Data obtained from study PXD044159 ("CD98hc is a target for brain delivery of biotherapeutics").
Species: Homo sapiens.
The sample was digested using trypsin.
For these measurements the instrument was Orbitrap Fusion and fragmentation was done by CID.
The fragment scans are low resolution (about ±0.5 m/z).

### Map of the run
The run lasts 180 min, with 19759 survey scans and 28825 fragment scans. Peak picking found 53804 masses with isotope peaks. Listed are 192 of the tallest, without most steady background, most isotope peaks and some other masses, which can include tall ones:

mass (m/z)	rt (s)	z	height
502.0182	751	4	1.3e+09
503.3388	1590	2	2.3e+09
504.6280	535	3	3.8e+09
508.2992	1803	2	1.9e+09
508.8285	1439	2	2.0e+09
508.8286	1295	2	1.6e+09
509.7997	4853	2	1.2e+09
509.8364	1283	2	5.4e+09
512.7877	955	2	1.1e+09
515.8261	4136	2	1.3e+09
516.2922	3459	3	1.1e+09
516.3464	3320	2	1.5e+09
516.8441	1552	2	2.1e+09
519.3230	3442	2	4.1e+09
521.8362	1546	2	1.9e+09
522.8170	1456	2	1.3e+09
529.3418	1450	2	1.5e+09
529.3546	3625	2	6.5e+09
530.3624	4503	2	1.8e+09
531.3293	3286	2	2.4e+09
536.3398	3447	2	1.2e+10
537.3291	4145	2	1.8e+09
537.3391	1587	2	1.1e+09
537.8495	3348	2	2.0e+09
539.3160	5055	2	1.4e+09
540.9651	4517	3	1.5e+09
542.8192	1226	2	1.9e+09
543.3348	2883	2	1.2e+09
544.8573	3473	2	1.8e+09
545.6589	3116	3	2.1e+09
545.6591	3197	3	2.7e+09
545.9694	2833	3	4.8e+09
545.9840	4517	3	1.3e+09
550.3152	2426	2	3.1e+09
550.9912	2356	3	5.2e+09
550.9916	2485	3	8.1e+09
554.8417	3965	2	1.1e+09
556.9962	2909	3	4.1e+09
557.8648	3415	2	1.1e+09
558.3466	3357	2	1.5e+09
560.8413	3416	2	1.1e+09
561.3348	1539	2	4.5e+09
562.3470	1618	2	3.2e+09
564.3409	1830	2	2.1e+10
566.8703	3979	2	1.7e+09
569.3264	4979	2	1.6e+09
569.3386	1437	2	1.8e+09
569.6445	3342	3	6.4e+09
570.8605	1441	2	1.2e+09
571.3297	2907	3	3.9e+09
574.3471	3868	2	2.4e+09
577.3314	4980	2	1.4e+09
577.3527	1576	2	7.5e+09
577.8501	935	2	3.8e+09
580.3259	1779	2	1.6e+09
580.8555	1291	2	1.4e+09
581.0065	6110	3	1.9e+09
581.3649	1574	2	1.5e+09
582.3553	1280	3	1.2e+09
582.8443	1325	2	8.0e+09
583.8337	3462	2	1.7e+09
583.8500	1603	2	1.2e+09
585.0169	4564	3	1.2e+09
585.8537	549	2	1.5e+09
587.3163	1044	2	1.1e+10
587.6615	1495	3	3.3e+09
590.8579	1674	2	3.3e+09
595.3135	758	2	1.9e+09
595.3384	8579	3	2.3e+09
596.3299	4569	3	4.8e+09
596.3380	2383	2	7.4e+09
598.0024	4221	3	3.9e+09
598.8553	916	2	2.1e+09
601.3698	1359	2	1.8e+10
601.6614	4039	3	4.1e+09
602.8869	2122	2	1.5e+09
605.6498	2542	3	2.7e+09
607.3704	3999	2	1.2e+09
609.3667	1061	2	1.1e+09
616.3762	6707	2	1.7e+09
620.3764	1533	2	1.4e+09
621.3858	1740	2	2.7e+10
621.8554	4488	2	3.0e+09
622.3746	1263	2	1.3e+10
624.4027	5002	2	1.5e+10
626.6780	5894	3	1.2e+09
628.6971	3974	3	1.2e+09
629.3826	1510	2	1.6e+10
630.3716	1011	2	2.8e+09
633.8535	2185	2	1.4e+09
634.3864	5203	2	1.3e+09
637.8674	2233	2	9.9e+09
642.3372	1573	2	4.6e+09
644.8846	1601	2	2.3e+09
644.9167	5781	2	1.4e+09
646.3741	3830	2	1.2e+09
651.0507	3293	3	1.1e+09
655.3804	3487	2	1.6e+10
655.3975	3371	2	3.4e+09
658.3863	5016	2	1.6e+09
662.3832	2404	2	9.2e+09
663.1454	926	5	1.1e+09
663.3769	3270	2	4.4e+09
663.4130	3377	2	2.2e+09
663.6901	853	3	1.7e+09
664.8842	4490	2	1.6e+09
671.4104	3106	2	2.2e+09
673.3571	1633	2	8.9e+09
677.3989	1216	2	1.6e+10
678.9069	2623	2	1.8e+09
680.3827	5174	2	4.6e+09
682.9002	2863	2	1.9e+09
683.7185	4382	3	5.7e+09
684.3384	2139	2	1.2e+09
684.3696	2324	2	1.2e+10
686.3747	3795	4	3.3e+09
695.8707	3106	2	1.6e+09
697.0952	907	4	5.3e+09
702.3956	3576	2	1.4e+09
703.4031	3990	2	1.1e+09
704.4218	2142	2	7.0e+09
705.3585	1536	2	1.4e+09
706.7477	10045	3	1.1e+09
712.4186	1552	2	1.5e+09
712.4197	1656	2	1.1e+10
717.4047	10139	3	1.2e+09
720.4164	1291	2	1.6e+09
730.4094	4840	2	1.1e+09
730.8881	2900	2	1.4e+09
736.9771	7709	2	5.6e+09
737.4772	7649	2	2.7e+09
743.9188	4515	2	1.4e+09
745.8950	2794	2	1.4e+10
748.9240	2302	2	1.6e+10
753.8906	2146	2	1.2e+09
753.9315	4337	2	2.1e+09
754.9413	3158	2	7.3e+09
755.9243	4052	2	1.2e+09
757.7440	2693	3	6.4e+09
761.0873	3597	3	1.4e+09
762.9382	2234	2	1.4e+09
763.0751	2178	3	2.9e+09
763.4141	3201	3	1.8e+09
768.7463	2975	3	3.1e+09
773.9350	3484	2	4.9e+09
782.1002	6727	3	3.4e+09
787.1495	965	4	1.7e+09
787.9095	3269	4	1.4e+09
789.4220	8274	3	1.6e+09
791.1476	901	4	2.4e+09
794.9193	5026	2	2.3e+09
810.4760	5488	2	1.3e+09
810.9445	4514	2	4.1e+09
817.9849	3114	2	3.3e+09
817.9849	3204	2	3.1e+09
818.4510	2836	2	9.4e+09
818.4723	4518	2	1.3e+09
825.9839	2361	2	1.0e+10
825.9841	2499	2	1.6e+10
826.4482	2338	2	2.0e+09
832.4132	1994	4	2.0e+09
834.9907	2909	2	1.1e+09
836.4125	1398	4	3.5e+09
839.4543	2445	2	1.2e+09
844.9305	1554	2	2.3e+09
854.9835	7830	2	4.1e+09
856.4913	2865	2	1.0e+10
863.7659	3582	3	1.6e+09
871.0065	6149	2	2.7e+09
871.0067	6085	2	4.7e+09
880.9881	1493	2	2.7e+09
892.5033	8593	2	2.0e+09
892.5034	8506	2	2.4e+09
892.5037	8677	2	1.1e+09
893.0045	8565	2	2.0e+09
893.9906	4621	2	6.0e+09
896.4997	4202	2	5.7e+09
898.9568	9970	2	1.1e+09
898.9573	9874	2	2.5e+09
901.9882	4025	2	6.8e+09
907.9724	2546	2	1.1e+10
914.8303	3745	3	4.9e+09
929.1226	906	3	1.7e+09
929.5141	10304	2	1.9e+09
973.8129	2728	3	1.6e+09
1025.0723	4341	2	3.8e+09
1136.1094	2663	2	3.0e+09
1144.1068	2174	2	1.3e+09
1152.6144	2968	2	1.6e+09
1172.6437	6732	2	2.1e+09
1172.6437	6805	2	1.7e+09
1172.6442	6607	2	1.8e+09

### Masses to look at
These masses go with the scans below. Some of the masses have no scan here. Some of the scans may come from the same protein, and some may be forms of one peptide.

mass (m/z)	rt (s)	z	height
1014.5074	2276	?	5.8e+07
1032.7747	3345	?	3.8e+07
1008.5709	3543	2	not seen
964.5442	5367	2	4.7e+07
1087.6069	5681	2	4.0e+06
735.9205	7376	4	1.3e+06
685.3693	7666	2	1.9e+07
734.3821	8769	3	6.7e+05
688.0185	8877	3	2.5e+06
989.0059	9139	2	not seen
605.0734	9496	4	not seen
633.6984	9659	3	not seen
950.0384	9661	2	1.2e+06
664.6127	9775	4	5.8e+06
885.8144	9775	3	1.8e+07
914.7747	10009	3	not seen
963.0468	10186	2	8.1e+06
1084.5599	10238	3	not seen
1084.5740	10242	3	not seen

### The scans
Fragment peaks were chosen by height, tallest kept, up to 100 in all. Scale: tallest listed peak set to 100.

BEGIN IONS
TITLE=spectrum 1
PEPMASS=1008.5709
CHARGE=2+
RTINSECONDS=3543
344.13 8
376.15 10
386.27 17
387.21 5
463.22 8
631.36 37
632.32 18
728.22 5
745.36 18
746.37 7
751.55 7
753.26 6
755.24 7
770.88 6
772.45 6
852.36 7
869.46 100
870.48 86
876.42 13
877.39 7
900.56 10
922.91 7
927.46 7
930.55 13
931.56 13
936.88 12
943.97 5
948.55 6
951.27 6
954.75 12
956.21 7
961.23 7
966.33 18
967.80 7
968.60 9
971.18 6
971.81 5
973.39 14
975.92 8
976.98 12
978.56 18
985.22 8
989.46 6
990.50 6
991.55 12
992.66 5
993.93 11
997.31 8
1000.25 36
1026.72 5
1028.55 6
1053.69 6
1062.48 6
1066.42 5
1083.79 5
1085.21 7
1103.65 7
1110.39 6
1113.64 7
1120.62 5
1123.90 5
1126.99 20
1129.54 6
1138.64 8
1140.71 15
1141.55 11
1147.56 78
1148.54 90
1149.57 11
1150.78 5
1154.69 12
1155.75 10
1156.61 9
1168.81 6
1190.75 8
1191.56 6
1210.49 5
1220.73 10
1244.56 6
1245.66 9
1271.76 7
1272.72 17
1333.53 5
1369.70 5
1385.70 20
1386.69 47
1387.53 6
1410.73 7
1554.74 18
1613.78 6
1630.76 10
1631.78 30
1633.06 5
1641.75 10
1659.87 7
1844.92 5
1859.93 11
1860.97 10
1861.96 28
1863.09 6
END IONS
Matched peaks: 376.15 -> y1, 463.22 -> y2, 631.36 -> y4, 745.36 -> y5, 876.42 -> y6, 989.46 -> y7, 1147.56 -> y9, 1630.76 -> y14, 386.27 -> b1, 869.46 -> b6, 1140.71 -> b9, 1271.76 -> b10, 1385.70 -> b11, 1129.54 -> y9-18, 1244.56 -> y10-18, 1245.66 -> y10-17, 1613.78 -> y14-17, 852.36 -> b6-17, 387.21 -> b1 13C, 632.32 -> y4 13C, 746.37 -> y5 13C, 877.39 -> y6 13C, 1141.55 -> b9 13C
ID: [+229.1629]-RPISADSAIMNPASK[+229.1629] (very strong)

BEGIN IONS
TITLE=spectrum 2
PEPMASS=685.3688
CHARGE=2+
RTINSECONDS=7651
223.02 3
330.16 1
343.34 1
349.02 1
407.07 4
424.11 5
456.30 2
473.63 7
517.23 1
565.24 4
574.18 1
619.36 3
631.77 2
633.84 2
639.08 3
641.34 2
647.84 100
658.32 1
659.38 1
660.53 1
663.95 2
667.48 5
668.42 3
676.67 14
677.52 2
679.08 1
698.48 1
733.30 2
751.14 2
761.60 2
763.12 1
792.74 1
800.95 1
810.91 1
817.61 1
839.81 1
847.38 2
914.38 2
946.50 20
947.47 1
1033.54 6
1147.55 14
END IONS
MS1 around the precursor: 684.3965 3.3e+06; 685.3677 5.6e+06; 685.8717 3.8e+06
Matched peaks: 223.02 -> y2, 424.11 -> y4, 751.14 -> y7, 914.38 -> y8, 619.36 -> b3, 847.38 -> b5, 946.50 -> b6, 1033.54 -> b7, 1147.55 -> b8, 407.07 -> y4-17, 947.47 -> b6 13C
ID: [+229.1629]-LLYNNVSNFG (very strong)

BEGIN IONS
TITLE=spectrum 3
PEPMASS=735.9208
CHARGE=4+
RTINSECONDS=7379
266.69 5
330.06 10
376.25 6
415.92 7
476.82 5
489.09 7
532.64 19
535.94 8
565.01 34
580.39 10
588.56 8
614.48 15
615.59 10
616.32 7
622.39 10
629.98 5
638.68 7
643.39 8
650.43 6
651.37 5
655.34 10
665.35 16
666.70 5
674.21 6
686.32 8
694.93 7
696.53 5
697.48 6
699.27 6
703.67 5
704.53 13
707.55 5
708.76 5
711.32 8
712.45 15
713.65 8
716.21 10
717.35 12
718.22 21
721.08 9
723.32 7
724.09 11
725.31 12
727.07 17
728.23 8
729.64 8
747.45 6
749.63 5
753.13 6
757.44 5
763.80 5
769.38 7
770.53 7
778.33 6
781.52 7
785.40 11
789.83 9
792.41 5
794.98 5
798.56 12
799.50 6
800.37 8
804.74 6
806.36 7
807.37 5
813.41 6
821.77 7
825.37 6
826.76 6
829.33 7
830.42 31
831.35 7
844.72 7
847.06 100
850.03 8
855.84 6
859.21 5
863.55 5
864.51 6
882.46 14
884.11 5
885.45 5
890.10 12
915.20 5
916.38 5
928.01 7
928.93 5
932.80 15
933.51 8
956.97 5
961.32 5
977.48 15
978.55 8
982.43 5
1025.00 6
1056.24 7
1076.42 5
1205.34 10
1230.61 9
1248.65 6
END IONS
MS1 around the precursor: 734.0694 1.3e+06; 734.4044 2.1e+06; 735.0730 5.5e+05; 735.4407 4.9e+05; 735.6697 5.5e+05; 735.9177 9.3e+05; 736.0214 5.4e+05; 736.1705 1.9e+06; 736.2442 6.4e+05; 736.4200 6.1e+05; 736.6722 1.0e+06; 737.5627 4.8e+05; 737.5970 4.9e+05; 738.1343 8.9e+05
Matched peaks: 376.25 -> y1, 665.35 -> y11^2, 798.56 -> y13^2, 847.06 -> y14^2, 565.01 -> y14^3, 882.46 -> y15^2, 932.80 -> y16^2, 622.39 -> y16^3, 655.34 -> y17^3, 1056.24 -> y18^2, 704.53 -> y18^3, 616.32 -> b4, 717.35 -> b5, 830.42 -> b6, 977.48 -> b7, 1248.65 -> b10, 928.01 -> b16^2, 1205.34 -> b22^2, 785.40 -> y5-18, 721.08 -> y12-18^2, 1230.61 -> b10-18, 831.35 -> b6 13C, 978.55 -> b7 13C
ID: [+229.1629]-ISGETIFVTAPHEATAGIIGVN[+0.9840]RK[+229.1629] (strong)

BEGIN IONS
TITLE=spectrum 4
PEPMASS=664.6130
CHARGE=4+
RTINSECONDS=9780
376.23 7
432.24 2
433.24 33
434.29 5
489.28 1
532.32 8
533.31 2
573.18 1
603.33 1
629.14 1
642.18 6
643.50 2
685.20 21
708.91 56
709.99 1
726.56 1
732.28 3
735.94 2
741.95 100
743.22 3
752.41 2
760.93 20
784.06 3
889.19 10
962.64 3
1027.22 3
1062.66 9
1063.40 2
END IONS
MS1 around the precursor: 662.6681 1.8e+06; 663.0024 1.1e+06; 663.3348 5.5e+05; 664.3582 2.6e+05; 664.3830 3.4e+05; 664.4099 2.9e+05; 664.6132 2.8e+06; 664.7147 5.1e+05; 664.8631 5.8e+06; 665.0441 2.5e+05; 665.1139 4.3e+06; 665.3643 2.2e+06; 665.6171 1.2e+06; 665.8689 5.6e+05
Matched peaks: 376.23 -> y1, 433.24 -> y2, 532.32 -> y3, 603.33 -> y4, 784.06 -> b11^2, 889.19 -> b13^2, 962.64 -> b14^2, 1027.22 -> b15^2, 1062.66 -> b16^2, 434.29 -> y2 13C, 533.31 -> y3 13C
ID: [+229.1629]-VYSIYVHTVC[+57.0215]DPLFEAVGK[+229.1629] (strong)

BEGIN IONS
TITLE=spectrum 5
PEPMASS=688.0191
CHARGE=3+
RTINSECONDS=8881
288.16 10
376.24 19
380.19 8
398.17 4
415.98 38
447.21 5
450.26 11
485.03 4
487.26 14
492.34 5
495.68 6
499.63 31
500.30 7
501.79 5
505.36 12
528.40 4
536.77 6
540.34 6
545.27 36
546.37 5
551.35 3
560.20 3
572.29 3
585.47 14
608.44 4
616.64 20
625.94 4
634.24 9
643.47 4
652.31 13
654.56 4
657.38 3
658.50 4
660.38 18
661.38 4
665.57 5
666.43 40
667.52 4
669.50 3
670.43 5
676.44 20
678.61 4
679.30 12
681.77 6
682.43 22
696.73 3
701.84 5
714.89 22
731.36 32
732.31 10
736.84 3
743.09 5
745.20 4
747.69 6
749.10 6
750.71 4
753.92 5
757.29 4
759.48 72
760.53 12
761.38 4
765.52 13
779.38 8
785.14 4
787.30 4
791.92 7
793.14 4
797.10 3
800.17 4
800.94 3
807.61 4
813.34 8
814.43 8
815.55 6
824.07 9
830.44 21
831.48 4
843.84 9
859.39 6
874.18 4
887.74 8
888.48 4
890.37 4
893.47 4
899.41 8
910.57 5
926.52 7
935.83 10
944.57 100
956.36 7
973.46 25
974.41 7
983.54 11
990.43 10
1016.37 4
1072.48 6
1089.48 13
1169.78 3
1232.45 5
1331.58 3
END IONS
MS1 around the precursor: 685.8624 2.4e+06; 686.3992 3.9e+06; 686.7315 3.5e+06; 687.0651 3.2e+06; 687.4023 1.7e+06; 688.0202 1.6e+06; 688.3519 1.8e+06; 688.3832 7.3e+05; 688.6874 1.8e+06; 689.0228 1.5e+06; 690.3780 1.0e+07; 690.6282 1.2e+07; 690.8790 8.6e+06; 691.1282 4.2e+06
Matched peaks: 288.16 -> y2, 545.27 -> y4, 731.36 -> y5, 973.46 -> y7, 487.26 -> y7^2, 1072.48 -> y8, 616.64 -> y9^2, 652.31 -> y10^2, 701.84 -> y11^2, 660.38 -> b4, 830.44 -> b6, 415.98 -> b6^2, 990.43 -> b7, 495.68 -> b7^2, 1089.48 -> b8, 1331.58 -> b10, 666.43 -> b10^2, 824.07 -> b12^2, 887.74 -> b13^2, 944.57 -> b14^2, 759.48 -> b11^2 or b5, 546.37 -> y4 13C, 661.38 -> b4 13C, 732.31 -> y5 13C, 831.48 -> b6 13C, 974.41 -> y7 13C
ID: [+229.1629]-DMLAVAC[+57.0215]VNQWEQLR (very strong)

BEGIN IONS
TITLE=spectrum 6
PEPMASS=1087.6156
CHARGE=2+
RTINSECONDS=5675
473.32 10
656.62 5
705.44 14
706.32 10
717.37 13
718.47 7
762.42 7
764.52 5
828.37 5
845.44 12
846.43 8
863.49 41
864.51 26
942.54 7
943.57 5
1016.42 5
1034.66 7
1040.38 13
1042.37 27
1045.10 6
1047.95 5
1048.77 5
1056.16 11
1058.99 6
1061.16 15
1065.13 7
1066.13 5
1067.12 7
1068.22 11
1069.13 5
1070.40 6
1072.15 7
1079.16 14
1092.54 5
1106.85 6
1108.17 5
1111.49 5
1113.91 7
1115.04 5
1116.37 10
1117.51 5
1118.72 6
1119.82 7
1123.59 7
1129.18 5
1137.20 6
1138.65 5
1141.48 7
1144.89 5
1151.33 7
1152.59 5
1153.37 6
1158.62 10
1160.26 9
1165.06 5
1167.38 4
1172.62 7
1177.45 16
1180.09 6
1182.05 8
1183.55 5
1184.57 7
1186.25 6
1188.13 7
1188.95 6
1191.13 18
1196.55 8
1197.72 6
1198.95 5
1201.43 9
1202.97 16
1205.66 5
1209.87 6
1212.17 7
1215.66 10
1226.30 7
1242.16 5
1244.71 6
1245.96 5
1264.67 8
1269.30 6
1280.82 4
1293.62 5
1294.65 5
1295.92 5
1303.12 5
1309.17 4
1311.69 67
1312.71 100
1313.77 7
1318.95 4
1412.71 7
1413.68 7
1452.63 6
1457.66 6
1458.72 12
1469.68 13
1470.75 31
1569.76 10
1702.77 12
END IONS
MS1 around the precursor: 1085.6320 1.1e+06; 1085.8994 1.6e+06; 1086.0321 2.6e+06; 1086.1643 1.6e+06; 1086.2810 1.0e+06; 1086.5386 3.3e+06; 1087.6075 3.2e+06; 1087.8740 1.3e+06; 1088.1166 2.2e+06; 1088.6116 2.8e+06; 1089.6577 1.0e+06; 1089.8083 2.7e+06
Matched peaks: 473.32 -> y2, 717.37 -> y4, 1311.69 -> y10, 1412.71 -> y11, 1469.68 -> y12, 705.44 -> b6, 762.42 -> b7, 863.49 -> b8, 1158.62 -> b11, 1215.66 -> b12, 1457.66 -> b14, 1196.55 -> y9-18, 1293.62 -> y10-18, 1294.65 -> y10-17, 1312.71 -> b13-17, 845.44 -> y5 or b8-18, 718.47 -> y4 13C, 864.51 -> b8 13C, 1313.77 -> b13-17 13C, 1413.68 -> y11 13C
ID: LHIIEVGTPPTGNQPFPK[+229.1629] (very strong)

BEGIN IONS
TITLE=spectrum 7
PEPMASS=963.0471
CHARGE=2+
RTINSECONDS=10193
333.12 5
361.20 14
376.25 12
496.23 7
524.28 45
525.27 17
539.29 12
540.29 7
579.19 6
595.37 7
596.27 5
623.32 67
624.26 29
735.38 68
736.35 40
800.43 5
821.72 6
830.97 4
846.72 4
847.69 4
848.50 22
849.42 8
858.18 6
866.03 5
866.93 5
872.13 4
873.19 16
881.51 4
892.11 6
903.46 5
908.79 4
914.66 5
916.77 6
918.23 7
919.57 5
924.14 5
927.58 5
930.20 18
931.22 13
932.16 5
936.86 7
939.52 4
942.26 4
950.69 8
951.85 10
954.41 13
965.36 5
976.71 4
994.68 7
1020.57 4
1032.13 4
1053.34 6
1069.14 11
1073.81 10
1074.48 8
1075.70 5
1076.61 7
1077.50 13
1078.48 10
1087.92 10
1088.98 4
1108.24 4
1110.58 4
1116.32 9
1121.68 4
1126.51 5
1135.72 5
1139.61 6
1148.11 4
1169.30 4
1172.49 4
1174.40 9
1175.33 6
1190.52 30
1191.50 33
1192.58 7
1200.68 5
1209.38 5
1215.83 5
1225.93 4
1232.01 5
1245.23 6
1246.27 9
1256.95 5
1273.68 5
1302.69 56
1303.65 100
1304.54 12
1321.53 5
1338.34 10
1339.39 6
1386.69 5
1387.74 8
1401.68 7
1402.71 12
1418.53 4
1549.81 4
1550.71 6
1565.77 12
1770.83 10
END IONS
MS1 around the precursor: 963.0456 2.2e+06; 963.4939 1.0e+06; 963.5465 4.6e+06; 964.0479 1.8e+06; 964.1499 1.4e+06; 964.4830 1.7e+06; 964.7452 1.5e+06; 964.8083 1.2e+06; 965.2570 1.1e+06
Matched peaks: 376.25 -> y1, 539.29 -> y2, 735.38 -> y4, 848.50 -> y5, 1076.61 -> y7, 1302.69 -> y9, 1401.68 -> y10, 361.20 -> b1, 524.28 -> b2, 623.32 -> b3, 849.42 -> b5, 1077.50 -> b7, 1190.52 -> b8, 1386.69 -> b10, 1549.81 -> b11, 1172.49 -> b8-18, 333.12 -> a1, 496.23 -> a2, 595.37 -> a3, 525.27 -> b2 13C, 624.26 -> b3 13C, 736.35 -> y4 13C, 1078.48 -> b7 13C
ID: [+229.1629]-MYVPEDLLPVYK[+229.1629] (very strong)

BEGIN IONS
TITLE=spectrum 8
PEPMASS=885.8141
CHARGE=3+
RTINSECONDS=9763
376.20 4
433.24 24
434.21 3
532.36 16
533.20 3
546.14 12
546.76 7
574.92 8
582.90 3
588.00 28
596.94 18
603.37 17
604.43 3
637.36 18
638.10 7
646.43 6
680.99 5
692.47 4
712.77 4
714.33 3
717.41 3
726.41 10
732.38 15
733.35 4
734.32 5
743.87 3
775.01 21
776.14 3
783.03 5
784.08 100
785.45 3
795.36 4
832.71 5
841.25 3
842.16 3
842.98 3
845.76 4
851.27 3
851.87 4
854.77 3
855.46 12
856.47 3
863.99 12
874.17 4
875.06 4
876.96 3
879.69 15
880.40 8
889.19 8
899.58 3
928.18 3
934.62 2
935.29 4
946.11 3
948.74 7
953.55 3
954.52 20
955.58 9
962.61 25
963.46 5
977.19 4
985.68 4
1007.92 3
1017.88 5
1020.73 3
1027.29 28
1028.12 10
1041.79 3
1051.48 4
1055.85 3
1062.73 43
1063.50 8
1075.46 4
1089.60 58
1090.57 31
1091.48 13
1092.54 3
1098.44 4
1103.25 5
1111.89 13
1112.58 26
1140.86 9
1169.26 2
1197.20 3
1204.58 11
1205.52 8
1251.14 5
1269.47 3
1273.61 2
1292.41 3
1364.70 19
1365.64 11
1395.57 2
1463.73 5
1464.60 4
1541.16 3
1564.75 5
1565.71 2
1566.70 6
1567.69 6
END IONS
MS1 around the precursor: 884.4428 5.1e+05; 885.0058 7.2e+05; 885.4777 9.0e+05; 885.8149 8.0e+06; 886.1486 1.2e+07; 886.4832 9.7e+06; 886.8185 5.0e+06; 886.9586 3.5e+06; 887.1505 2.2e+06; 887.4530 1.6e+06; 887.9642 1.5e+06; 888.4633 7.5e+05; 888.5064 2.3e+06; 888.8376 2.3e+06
The same neutral mass as scan 4, at another charge and at about the same time. Shared peaks include that scan's b11^2, b14^2, b15^2, b16^2, y1, y2, y3 and y4.
Matched peaks: 376.20 -> y1, 433.24 -> y2, 532.36 -> y3, 603.37 -> y4, 732.38 -> y5, 1089.60 -> y8, 1204.58 -> y9, 1364.70 -> y10, 1463.73 -> y11, 1564.75 -> y12, 783.03 -> y12^2, 692.47 -> b4, 855.46 -> b5, 954.52 -> b6, 546.14 -> b7^2, 596.94 -> b8^2, 646.43 -> b9^2, 726.41 -> b10^2, 1566.70 -> b11, 784.08 -> b11^2, 962.61 -> b14^2, 1027.29 -> b15^2, 1062.73 -> b16^2, 1111.89 -> b17^2, 1140.86 -> b18^2, 637.36 -> b9-18^2, 775.01 -> b11-18^2, 434.21 -> y2 13C, 533.20 -> y3 13C, 604.43 -> y4 13C, 733.35 -> y5 13C, 856.47 -> b5 13C, 955.58 -> b6 13C, 1090.57 -> y8 13C, 1205.52 -> y9 13C, 1365.64 -> y10 13C, 1464.60 -> y11 13C, 1565.71 -> y12 13C, 1567.69 -> b11 13C
ID: [+229.1629]-VYSIYVHTVC[+57.0215]DPLFEAVGK[+229.1629] (very strong)

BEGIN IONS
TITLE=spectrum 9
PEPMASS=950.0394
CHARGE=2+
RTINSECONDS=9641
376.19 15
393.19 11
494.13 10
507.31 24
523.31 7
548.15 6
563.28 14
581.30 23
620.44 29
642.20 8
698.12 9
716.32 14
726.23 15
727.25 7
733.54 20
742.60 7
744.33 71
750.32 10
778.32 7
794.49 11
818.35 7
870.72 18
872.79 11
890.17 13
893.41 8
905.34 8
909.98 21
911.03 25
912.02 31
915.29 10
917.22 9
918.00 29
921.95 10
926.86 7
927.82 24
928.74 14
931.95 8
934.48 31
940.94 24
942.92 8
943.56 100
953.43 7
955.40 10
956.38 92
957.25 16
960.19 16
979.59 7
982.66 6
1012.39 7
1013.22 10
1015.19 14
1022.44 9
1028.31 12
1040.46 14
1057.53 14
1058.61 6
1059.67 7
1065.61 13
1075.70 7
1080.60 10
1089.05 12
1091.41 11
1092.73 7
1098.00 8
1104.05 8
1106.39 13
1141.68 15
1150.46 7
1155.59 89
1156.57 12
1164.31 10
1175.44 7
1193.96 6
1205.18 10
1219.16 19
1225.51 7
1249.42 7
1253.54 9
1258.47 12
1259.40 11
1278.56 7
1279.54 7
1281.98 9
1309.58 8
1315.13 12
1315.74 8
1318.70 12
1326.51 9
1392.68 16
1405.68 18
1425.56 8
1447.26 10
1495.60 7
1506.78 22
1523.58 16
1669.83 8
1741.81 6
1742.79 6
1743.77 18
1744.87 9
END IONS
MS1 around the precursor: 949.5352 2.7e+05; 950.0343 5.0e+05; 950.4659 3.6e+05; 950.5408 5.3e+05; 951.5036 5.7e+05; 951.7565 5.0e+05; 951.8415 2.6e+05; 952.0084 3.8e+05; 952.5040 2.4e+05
Matched peaks: 376.19 -> y1, 507.31 -> y2, 620.44 -> y3, 733.54 -> y4, 943.56 -> y6, 1155.59 -> y8, 1318.70 -> y9, 1405.68 -> y10, 1506.78 -> y11, 393.19 -> b1, 494.13 -> b2, 581.30 -> b3, 744.33 -> b4, 956.38 -> b6, 1279.54 -> b9, 1392.68 -> b10, 563.28 -> b3-18, 726.23 -> b4-18, 716.32 -> a4, 940.94 -> precursor-18^2, 957.25 -> b6 13C, 1156.57 -> y8 13C
ID: [+229.1629]-YTSYPDPILLMK[+229.1629] (very strong)

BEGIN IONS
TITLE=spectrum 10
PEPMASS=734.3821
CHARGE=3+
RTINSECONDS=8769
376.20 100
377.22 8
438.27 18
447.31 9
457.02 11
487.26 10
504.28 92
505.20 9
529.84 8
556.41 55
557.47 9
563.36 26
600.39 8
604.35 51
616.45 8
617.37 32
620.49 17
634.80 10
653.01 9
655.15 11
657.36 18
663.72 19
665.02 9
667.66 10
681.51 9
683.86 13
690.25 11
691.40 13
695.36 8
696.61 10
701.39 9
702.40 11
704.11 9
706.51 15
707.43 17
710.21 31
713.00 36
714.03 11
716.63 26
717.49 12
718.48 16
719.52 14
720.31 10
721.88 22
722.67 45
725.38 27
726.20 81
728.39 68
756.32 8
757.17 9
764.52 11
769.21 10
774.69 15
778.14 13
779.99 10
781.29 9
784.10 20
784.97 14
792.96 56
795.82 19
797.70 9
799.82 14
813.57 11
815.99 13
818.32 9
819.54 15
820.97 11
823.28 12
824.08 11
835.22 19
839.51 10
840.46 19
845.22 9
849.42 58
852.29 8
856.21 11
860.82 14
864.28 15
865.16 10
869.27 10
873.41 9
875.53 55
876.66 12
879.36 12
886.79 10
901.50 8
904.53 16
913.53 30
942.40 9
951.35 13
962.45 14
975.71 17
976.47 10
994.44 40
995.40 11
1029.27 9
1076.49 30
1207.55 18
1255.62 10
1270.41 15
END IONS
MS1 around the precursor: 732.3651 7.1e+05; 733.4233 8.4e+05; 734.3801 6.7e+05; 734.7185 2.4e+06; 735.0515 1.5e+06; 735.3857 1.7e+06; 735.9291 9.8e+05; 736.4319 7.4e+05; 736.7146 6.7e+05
Matched peaks: 376.20 -> y1, 504.28 -> y2, 617.37 -> y3, 879.36 -> y5, 994.44 -> y6, 563.36 -> y7^2, 620.49 -> y8^2, 663.72 -> y9^2, 823.28 -> y12^2, 556.41 -> b3, 657.36 -> b4, 728.39 -> b5, 875.53 -> b6, 962.45 -> b7, 1076.49 -> b8, 1207.55 -> b9, 604.35 -> b9^2, 792.96 -> b12^2, 849.42 -> b13^2, 913.53 -> b14^2, 487.26 -> y2-17, 710.21 -> b11-18^2, 377.22 -> y1 13C, 505.20 -> y2 13C, 557.47 -> b3 13C, 876.66 -> b6 13C, 995.40 -> y6 13C
ID: [+229.1629]-NLVTAFSNMDDM[+15.9949]LQK[+229.1629] (very strong)

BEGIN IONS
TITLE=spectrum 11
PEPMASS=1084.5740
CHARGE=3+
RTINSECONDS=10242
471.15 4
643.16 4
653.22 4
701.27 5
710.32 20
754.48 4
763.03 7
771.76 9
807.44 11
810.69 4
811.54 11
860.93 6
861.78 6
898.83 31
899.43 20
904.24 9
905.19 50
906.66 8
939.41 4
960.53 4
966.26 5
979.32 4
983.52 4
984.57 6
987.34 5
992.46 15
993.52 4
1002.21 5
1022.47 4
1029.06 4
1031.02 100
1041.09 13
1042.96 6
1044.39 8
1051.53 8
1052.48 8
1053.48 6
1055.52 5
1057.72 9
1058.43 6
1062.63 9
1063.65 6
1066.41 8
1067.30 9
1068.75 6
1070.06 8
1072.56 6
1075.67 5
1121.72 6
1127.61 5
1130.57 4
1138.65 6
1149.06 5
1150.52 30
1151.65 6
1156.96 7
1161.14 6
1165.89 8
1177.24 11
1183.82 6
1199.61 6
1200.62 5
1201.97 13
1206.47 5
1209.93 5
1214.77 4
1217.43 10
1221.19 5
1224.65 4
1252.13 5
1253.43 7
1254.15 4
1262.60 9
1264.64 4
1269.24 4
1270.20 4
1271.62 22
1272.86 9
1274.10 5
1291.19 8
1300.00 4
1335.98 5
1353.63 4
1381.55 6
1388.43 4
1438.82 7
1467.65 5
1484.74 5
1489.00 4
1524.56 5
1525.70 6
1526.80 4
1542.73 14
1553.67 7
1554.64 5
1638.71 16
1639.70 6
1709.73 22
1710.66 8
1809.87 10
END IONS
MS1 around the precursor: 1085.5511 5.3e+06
Matched peaks: 653.22 -> y3, 710.32 -> y4, 939.41 -> y6, 1217.43 -> y8, 1542.73 -> y11, 771.76 -> y11^2, 807.44 -> y12^2, 1051.53 -> y16^2, 1130.57 -> y18^2, 471.15 -> b2, 992.46 -> b7, 1150.52 -> b9, 1638.71 -> b13, 1709.73 -> b14, 904.24 -> b15^2, 1156.96 -> b19^2, 1271.62 -> b21^2, 1381.55 -> b23^2, 1199.61 -> y8-18, 1262.60 -> b21-18^2, 1291.19 -> b22-18^2, 993.52 -> b7 13C, 1151.65 -> b9 13C, 1200.62 -> y8-18 13C, 1639.70 -> b13 13C, 1710.66 -> b14 13C
ID: [+229.1629]-QLAYSTVGTPDYIAPEVFMQTGYNK[+229.1629] (strong)

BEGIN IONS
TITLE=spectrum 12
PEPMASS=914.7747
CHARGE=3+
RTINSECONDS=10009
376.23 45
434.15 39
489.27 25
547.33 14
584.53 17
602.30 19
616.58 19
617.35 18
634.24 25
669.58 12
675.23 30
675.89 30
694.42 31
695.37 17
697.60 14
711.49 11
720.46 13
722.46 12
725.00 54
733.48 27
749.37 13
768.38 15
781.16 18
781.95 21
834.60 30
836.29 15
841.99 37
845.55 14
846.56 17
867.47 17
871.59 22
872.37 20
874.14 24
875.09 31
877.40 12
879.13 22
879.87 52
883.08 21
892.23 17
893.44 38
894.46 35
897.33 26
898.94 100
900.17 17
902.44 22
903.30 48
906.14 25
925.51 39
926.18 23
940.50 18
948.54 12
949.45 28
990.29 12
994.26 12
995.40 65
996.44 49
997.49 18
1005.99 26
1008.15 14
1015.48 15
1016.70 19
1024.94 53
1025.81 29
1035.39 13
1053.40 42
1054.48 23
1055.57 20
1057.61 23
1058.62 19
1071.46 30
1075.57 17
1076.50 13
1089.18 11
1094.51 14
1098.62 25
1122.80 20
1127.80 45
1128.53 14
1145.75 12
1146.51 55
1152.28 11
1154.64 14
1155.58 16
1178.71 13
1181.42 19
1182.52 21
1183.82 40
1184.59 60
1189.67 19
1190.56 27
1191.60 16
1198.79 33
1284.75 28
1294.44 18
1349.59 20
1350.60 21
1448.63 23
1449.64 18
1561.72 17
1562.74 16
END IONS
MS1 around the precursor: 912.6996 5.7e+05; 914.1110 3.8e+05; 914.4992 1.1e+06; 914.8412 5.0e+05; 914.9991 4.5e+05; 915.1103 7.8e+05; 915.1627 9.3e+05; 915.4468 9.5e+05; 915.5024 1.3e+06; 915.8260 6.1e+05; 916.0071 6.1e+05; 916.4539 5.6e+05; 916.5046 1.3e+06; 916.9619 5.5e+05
Matched peaks: 434.15 -> y4, 547.33 -> y5, 634.24 -> y6, 749.37 -> y7, 836.29 -> y8, 893.44 -> y9, 1053.40 -> y10, 1181.42 -> y11, 1294.44 -> y12, 697.60 -> y13^2, 720.46 -> b4, 867.47 -> b5, 995.40 -> b6, 1349.59 -> b10, 1448.63 -> b11, 725.00 -> b11^2, 1561.72 -> b12, 845.55 -> b13^2, 925.51 -> b14^2, 1098.62 -> b18^2, 1198.79 -> b20^2, 1284.75 -> b22^2, 1035.39 -> y10-18, 1075.57 -> b7-17, 996.44 -> b6 13C, 1054.48 -> y10 13C, 1076.50 -> b7-17 13C, 1449.64 -> b11 13C, 1562.74 -> b12 13C
ID: [+229.1629]-VMEMFQPSAVVLQC[+57.0215]GSDSLSGDR (very strong)

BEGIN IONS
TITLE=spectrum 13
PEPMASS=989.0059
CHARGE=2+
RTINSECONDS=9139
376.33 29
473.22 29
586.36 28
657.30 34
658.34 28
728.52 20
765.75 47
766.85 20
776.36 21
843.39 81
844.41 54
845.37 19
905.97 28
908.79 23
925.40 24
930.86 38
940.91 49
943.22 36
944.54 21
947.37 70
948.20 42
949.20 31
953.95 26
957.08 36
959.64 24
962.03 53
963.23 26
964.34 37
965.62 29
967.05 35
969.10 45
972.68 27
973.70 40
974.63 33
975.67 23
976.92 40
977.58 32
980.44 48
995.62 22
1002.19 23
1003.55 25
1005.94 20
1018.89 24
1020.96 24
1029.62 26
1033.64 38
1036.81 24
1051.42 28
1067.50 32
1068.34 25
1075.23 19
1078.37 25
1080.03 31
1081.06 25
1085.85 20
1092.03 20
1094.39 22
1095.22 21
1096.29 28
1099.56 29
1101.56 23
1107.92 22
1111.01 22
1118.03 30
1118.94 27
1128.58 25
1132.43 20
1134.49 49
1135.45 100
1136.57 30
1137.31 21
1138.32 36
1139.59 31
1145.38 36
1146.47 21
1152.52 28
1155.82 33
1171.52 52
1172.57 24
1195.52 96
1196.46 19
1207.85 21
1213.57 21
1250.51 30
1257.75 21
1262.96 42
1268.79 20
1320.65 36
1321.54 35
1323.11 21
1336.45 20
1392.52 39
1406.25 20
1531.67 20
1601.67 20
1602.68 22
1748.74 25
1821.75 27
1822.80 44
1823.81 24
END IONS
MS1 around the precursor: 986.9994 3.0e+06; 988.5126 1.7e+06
Matched peaks: 376.33 -> y1, 1003.55 -> y6, 1134.49 -> y7, 1320.65 -> y9, 473.22 -> b2, 586.36 -> b3, 657.30 -> b4, 728.52 -> b5, 843.39 -> b6, 1137.31 -> b8, 1601.67 -> b12, 844.41 -> b6 13C, 1321.54 -> y9 13C, 1602.68 -> b12 13C
ID: [+229.1629]-DQLAADMYN[+0.9840]FMAK[+229.1629] (very weak)

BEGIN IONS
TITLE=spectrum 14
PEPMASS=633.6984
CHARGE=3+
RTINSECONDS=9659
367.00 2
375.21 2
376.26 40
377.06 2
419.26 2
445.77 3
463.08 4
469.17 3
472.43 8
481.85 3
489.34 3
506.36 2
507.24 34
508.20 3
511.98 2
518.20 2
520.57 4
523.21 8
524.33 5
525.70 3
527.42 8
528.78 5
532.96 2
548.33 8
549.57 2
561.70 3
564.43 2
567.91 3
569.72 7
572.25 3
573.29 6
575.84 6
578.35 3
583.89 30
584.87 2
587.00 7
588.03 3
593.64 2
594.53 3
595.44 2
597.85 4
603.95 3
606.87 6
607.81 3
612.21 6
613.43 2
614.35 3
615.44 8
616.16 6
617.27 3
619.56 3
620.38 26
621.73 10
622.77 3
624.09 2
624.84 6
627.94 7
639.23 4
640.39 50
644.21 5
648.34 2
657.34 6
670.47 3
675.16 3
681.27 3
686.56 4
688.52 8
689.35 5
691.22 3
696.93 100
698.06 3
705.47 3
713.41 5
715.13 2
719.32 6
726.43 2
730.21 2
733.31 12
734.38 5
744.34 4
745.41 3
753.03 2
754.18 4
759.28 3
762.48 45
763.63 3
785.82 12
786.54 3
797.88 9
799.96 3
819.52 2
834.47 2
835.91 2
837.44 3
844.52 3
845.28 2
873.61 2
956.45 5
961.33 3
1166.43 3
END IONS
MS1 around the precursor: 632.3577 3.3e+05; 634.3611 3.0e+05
Same neutral mass as scan 9, at another charge and at about the same time. The peaks in common include scan 9's b4, b6, y1, y2, y3 and y4.
Matched peaks: 376.26 -> y1, 507.24 -> y2, 620.38 -> y3, 733.31 -> y4, 472.43 -> y6^2, 744.34 -> b4, 956.45 -> b6, 583.89 -> b8^2, 640.39 -> b9^2, 696.93 -> b10^2, 762.48 -> b11^2, 508.20 -> y2 13C, 734.38 -> y4 13C
ID: [+229.1629]-YTSYPDPILLMK[+229.1629] (very strong)

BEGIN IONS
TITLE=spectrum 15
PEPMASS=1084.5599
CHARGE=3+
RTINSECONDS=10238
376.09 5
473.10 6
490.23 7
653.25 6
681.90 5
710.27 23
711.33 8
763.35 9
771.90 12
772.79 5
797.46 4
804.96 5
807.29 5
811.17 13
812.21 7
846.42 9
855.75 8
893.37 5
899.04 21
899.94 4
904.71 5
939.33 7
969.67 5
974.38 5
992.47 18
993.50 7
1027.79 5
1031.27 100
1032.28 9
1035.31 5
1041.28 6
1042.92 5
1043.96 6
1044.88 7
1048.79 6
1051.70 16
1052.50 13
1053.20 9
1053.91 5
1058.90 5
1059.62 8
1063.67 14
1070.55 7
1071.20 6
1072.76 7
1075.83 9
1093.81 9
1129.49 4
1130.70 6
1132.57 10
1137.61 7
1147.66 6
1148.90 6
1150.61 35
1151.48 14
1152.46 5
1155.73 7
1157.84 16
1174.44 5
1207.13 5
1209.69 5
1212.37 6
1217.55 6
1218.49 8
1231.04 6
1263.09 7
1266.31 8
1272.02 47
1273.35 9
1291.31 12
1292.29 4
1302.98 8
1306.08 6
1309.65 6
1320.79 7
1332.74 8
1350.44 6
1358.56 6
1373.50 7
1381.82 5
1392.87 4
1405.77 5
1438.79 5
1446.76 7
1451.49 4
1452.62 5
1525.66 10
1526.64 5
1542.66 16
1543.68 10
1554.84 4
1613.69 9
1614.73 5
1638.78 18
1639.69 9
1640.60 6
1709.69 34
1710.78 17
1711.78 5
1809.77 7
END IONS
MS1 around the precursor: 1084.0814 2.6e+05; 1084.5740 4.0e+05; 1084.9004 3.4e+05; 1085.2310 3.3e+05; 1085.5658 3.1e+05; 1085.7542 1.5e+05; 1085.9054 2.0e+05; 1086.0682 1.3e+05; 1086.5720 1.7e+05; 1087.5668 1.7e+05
The same precursor as scan 11 and at about the same time. Shared peaks include scan 11's y4, y6, y8, y11, y11^2, y12^2, y16^2 and y18^2.
Matched peaks: 376.09 -> y1, 490.23 -> y2, 653.25 -> y3, 710.27 -> y4, 939.33 -> y6, 1070.55 -> y7, 1217.55 -> y8, 1542.66 -> y11, 771.90 -> y11^2, 1613.69 -> y12, 807.29 -> y12^2, 1051.70 -> y16^2, 1130.70 -> y18^2, 893.37 -> b6, 992.47 -> b7, 1150.61 -> b9, 1525.66 -> b12, 763.35 -> b12^2, 1638.78 -> b13, 1709.69 -> b14, 1272.02 -> b21^2, 1132.57 -> b9-18, 846.42 -> b14-18^2, 1291.31 -> b22-18^2, 711.33 -> y4 13C, 993.50 -> b7 13C, 1151.48 -> b9 13C, 1526.64 -> b12 13C, 1543.68 -> y11 13C, 1614.73 -> y12 13C, 1639.69 -> b13 13C, 1710.78 -> b14 13C
ID: [+229.1629]-QLAYSTVGTPDYIAPEVFMQTGYNK[+229.1629] (very strong)

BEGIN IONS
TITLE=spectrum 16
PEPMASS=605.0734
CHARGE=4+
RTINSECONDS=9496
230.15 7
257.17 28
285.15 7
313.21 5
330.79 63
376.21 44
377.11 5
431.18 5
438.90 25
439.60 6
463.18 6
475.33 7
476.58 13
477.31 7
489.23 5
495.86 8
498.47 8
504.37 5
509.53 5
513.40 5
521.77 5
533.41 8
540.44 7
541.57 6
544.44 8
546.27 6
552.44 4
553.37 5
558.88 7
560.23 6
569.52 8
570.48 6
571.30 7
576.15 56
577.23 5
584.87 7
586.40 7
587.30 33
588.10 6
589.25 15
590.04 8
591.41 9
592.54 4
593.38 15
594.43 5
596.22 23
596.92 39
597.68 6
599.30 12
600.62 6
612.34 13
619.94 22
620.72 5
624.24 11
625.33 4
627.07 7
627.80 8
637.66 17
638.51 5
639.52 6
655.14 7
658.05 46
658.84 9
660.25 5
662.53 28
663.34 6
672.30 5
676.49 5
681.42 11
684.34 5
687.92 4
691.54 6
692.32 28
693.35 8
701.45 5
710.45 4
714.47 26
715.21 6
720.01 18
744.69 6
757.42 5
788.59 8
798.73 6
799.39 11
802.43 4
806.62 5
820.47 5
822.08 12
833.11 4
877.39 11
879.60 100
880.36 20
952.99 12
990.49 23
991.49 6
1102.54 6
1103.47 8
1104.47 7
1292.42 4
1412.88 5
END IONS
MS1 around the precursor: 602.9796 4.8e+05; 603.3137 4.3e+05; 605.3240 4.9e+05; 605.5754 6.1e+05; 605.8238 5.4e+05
Matched peaks: 376.21 -> y1, 513.40 -> y2, 257.17 -> y2^2, 660.25 -> y3, 330.79 -> y3^2, 589.25 -> y7^2, 658.05 -> y8^2, 438.90 -> y8^3, 714.47 -> y9^2, 476.58 -> y9^3, 799.39 -> y11^2, 533.41 -> y11^3, 576.15 -> y13^3, 692.32 -> b4, 820.47 -> b6, 877.39 -> b7, 990.49 -> b8, 495.86 -> b8^2, 1103.47 -> b9, 822.08 -> b13^2, 879.60 -> b14^2, 952.99 -> b15^2, 802.43 -> b6-18, 681.42 -> b16^3 or y16^3, 693.35 -> b4 13C, 991.49 -> b8 13C, 1104.47 -> b9 13C
ID: [+229.1629]-FTVDAGGLIHC[+57.0215]IEDFHK[+229.1629] (very strong)

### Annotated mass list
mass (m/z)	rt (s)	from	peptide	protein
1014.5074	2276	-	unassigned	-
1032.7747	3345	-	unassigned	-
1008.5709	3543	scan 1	[+229.1629]-RPISADSAIMNPASK[+229.1629]	CLTC
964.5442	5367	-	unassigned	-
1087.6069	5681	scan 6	LHIIEVGTPPTGNQPFPK[+229.1629]	CLTC
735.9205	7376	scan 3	[+229.1629]-ISGETIFVTAPHEATAGIIGVN[+0.9840]RK[+229.1629]	CLTC
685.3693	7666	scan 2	[+229.1629]-LLYNNVSNFG	CLTC
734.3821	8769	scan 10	[+229.1629]-NLVTAFSNMDDM[+15.9949]LQK[+229.1629]	COL15A1
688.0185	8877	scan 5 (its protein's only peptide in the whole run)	[+229.1629]-DMLAVAC[+57.0215]VNQWEQLR	TRIM47 (rests on one peptide)
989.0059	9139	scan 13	[+229.1629]-DQLAADMYN[+0.9840]FMAK[+229.1629] (only a guess)	ARHGAP17, if the peptide is right
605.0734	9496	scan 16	[+229.1629]-FTVDAGGLIHC[+57.0215]IEDFHK[+229.1629]	LPP
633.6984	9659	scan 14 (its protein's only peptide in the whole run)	[+229.1629]-YTSYPDPILLMK[+229.1629]	TNFSF10 (rests on one peptide)
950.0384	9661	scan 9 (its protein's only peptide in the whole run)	[+229.1629]-YTSYPDPILLMK[+229.1629]	TNFSF10 (rests on one peptide)
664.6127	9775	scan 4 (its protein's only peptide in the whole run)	[+229.1629]-VYSIYVHTVC[+57.0215]DPLFEAVGK[+229.1629]	CAV1 (rests on one peptide)
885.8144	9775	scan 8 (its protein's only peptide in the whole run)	[+229.1629]-VYSIYVHTVC[+57.0215]DPLFEAVGK[+229.1629]	CAV1 (rests on one peptide)
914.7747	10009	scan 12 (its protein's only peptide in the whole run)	[+229.1629]-VMEMFQPSAVVLQC[+57.0215]GSDSLSGDR	HDAC1 (rests on one peptide)
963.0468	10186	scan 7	[+229.1629]-MYVPEDLLPVYK[+229.1629]	PDXK
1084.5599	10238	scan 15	[+229.1629]-QLAYSTVGTPDYIAPEVFMQTGYNK[+229.1629]	STK38L
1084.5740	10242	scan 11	[+229.1629]-QLAYSTVGTPDYIAPEVFMQTGYNK[+229.1629]	STK38L

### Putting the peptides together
- Scans 1, 2, 3 and 6: 4 peptides of Clathrin heavy chain 1 (CLTC, Q00610). These scans cover residues 64-78, 228-245, 298-321 and 1216-1225 of its 1675 residues.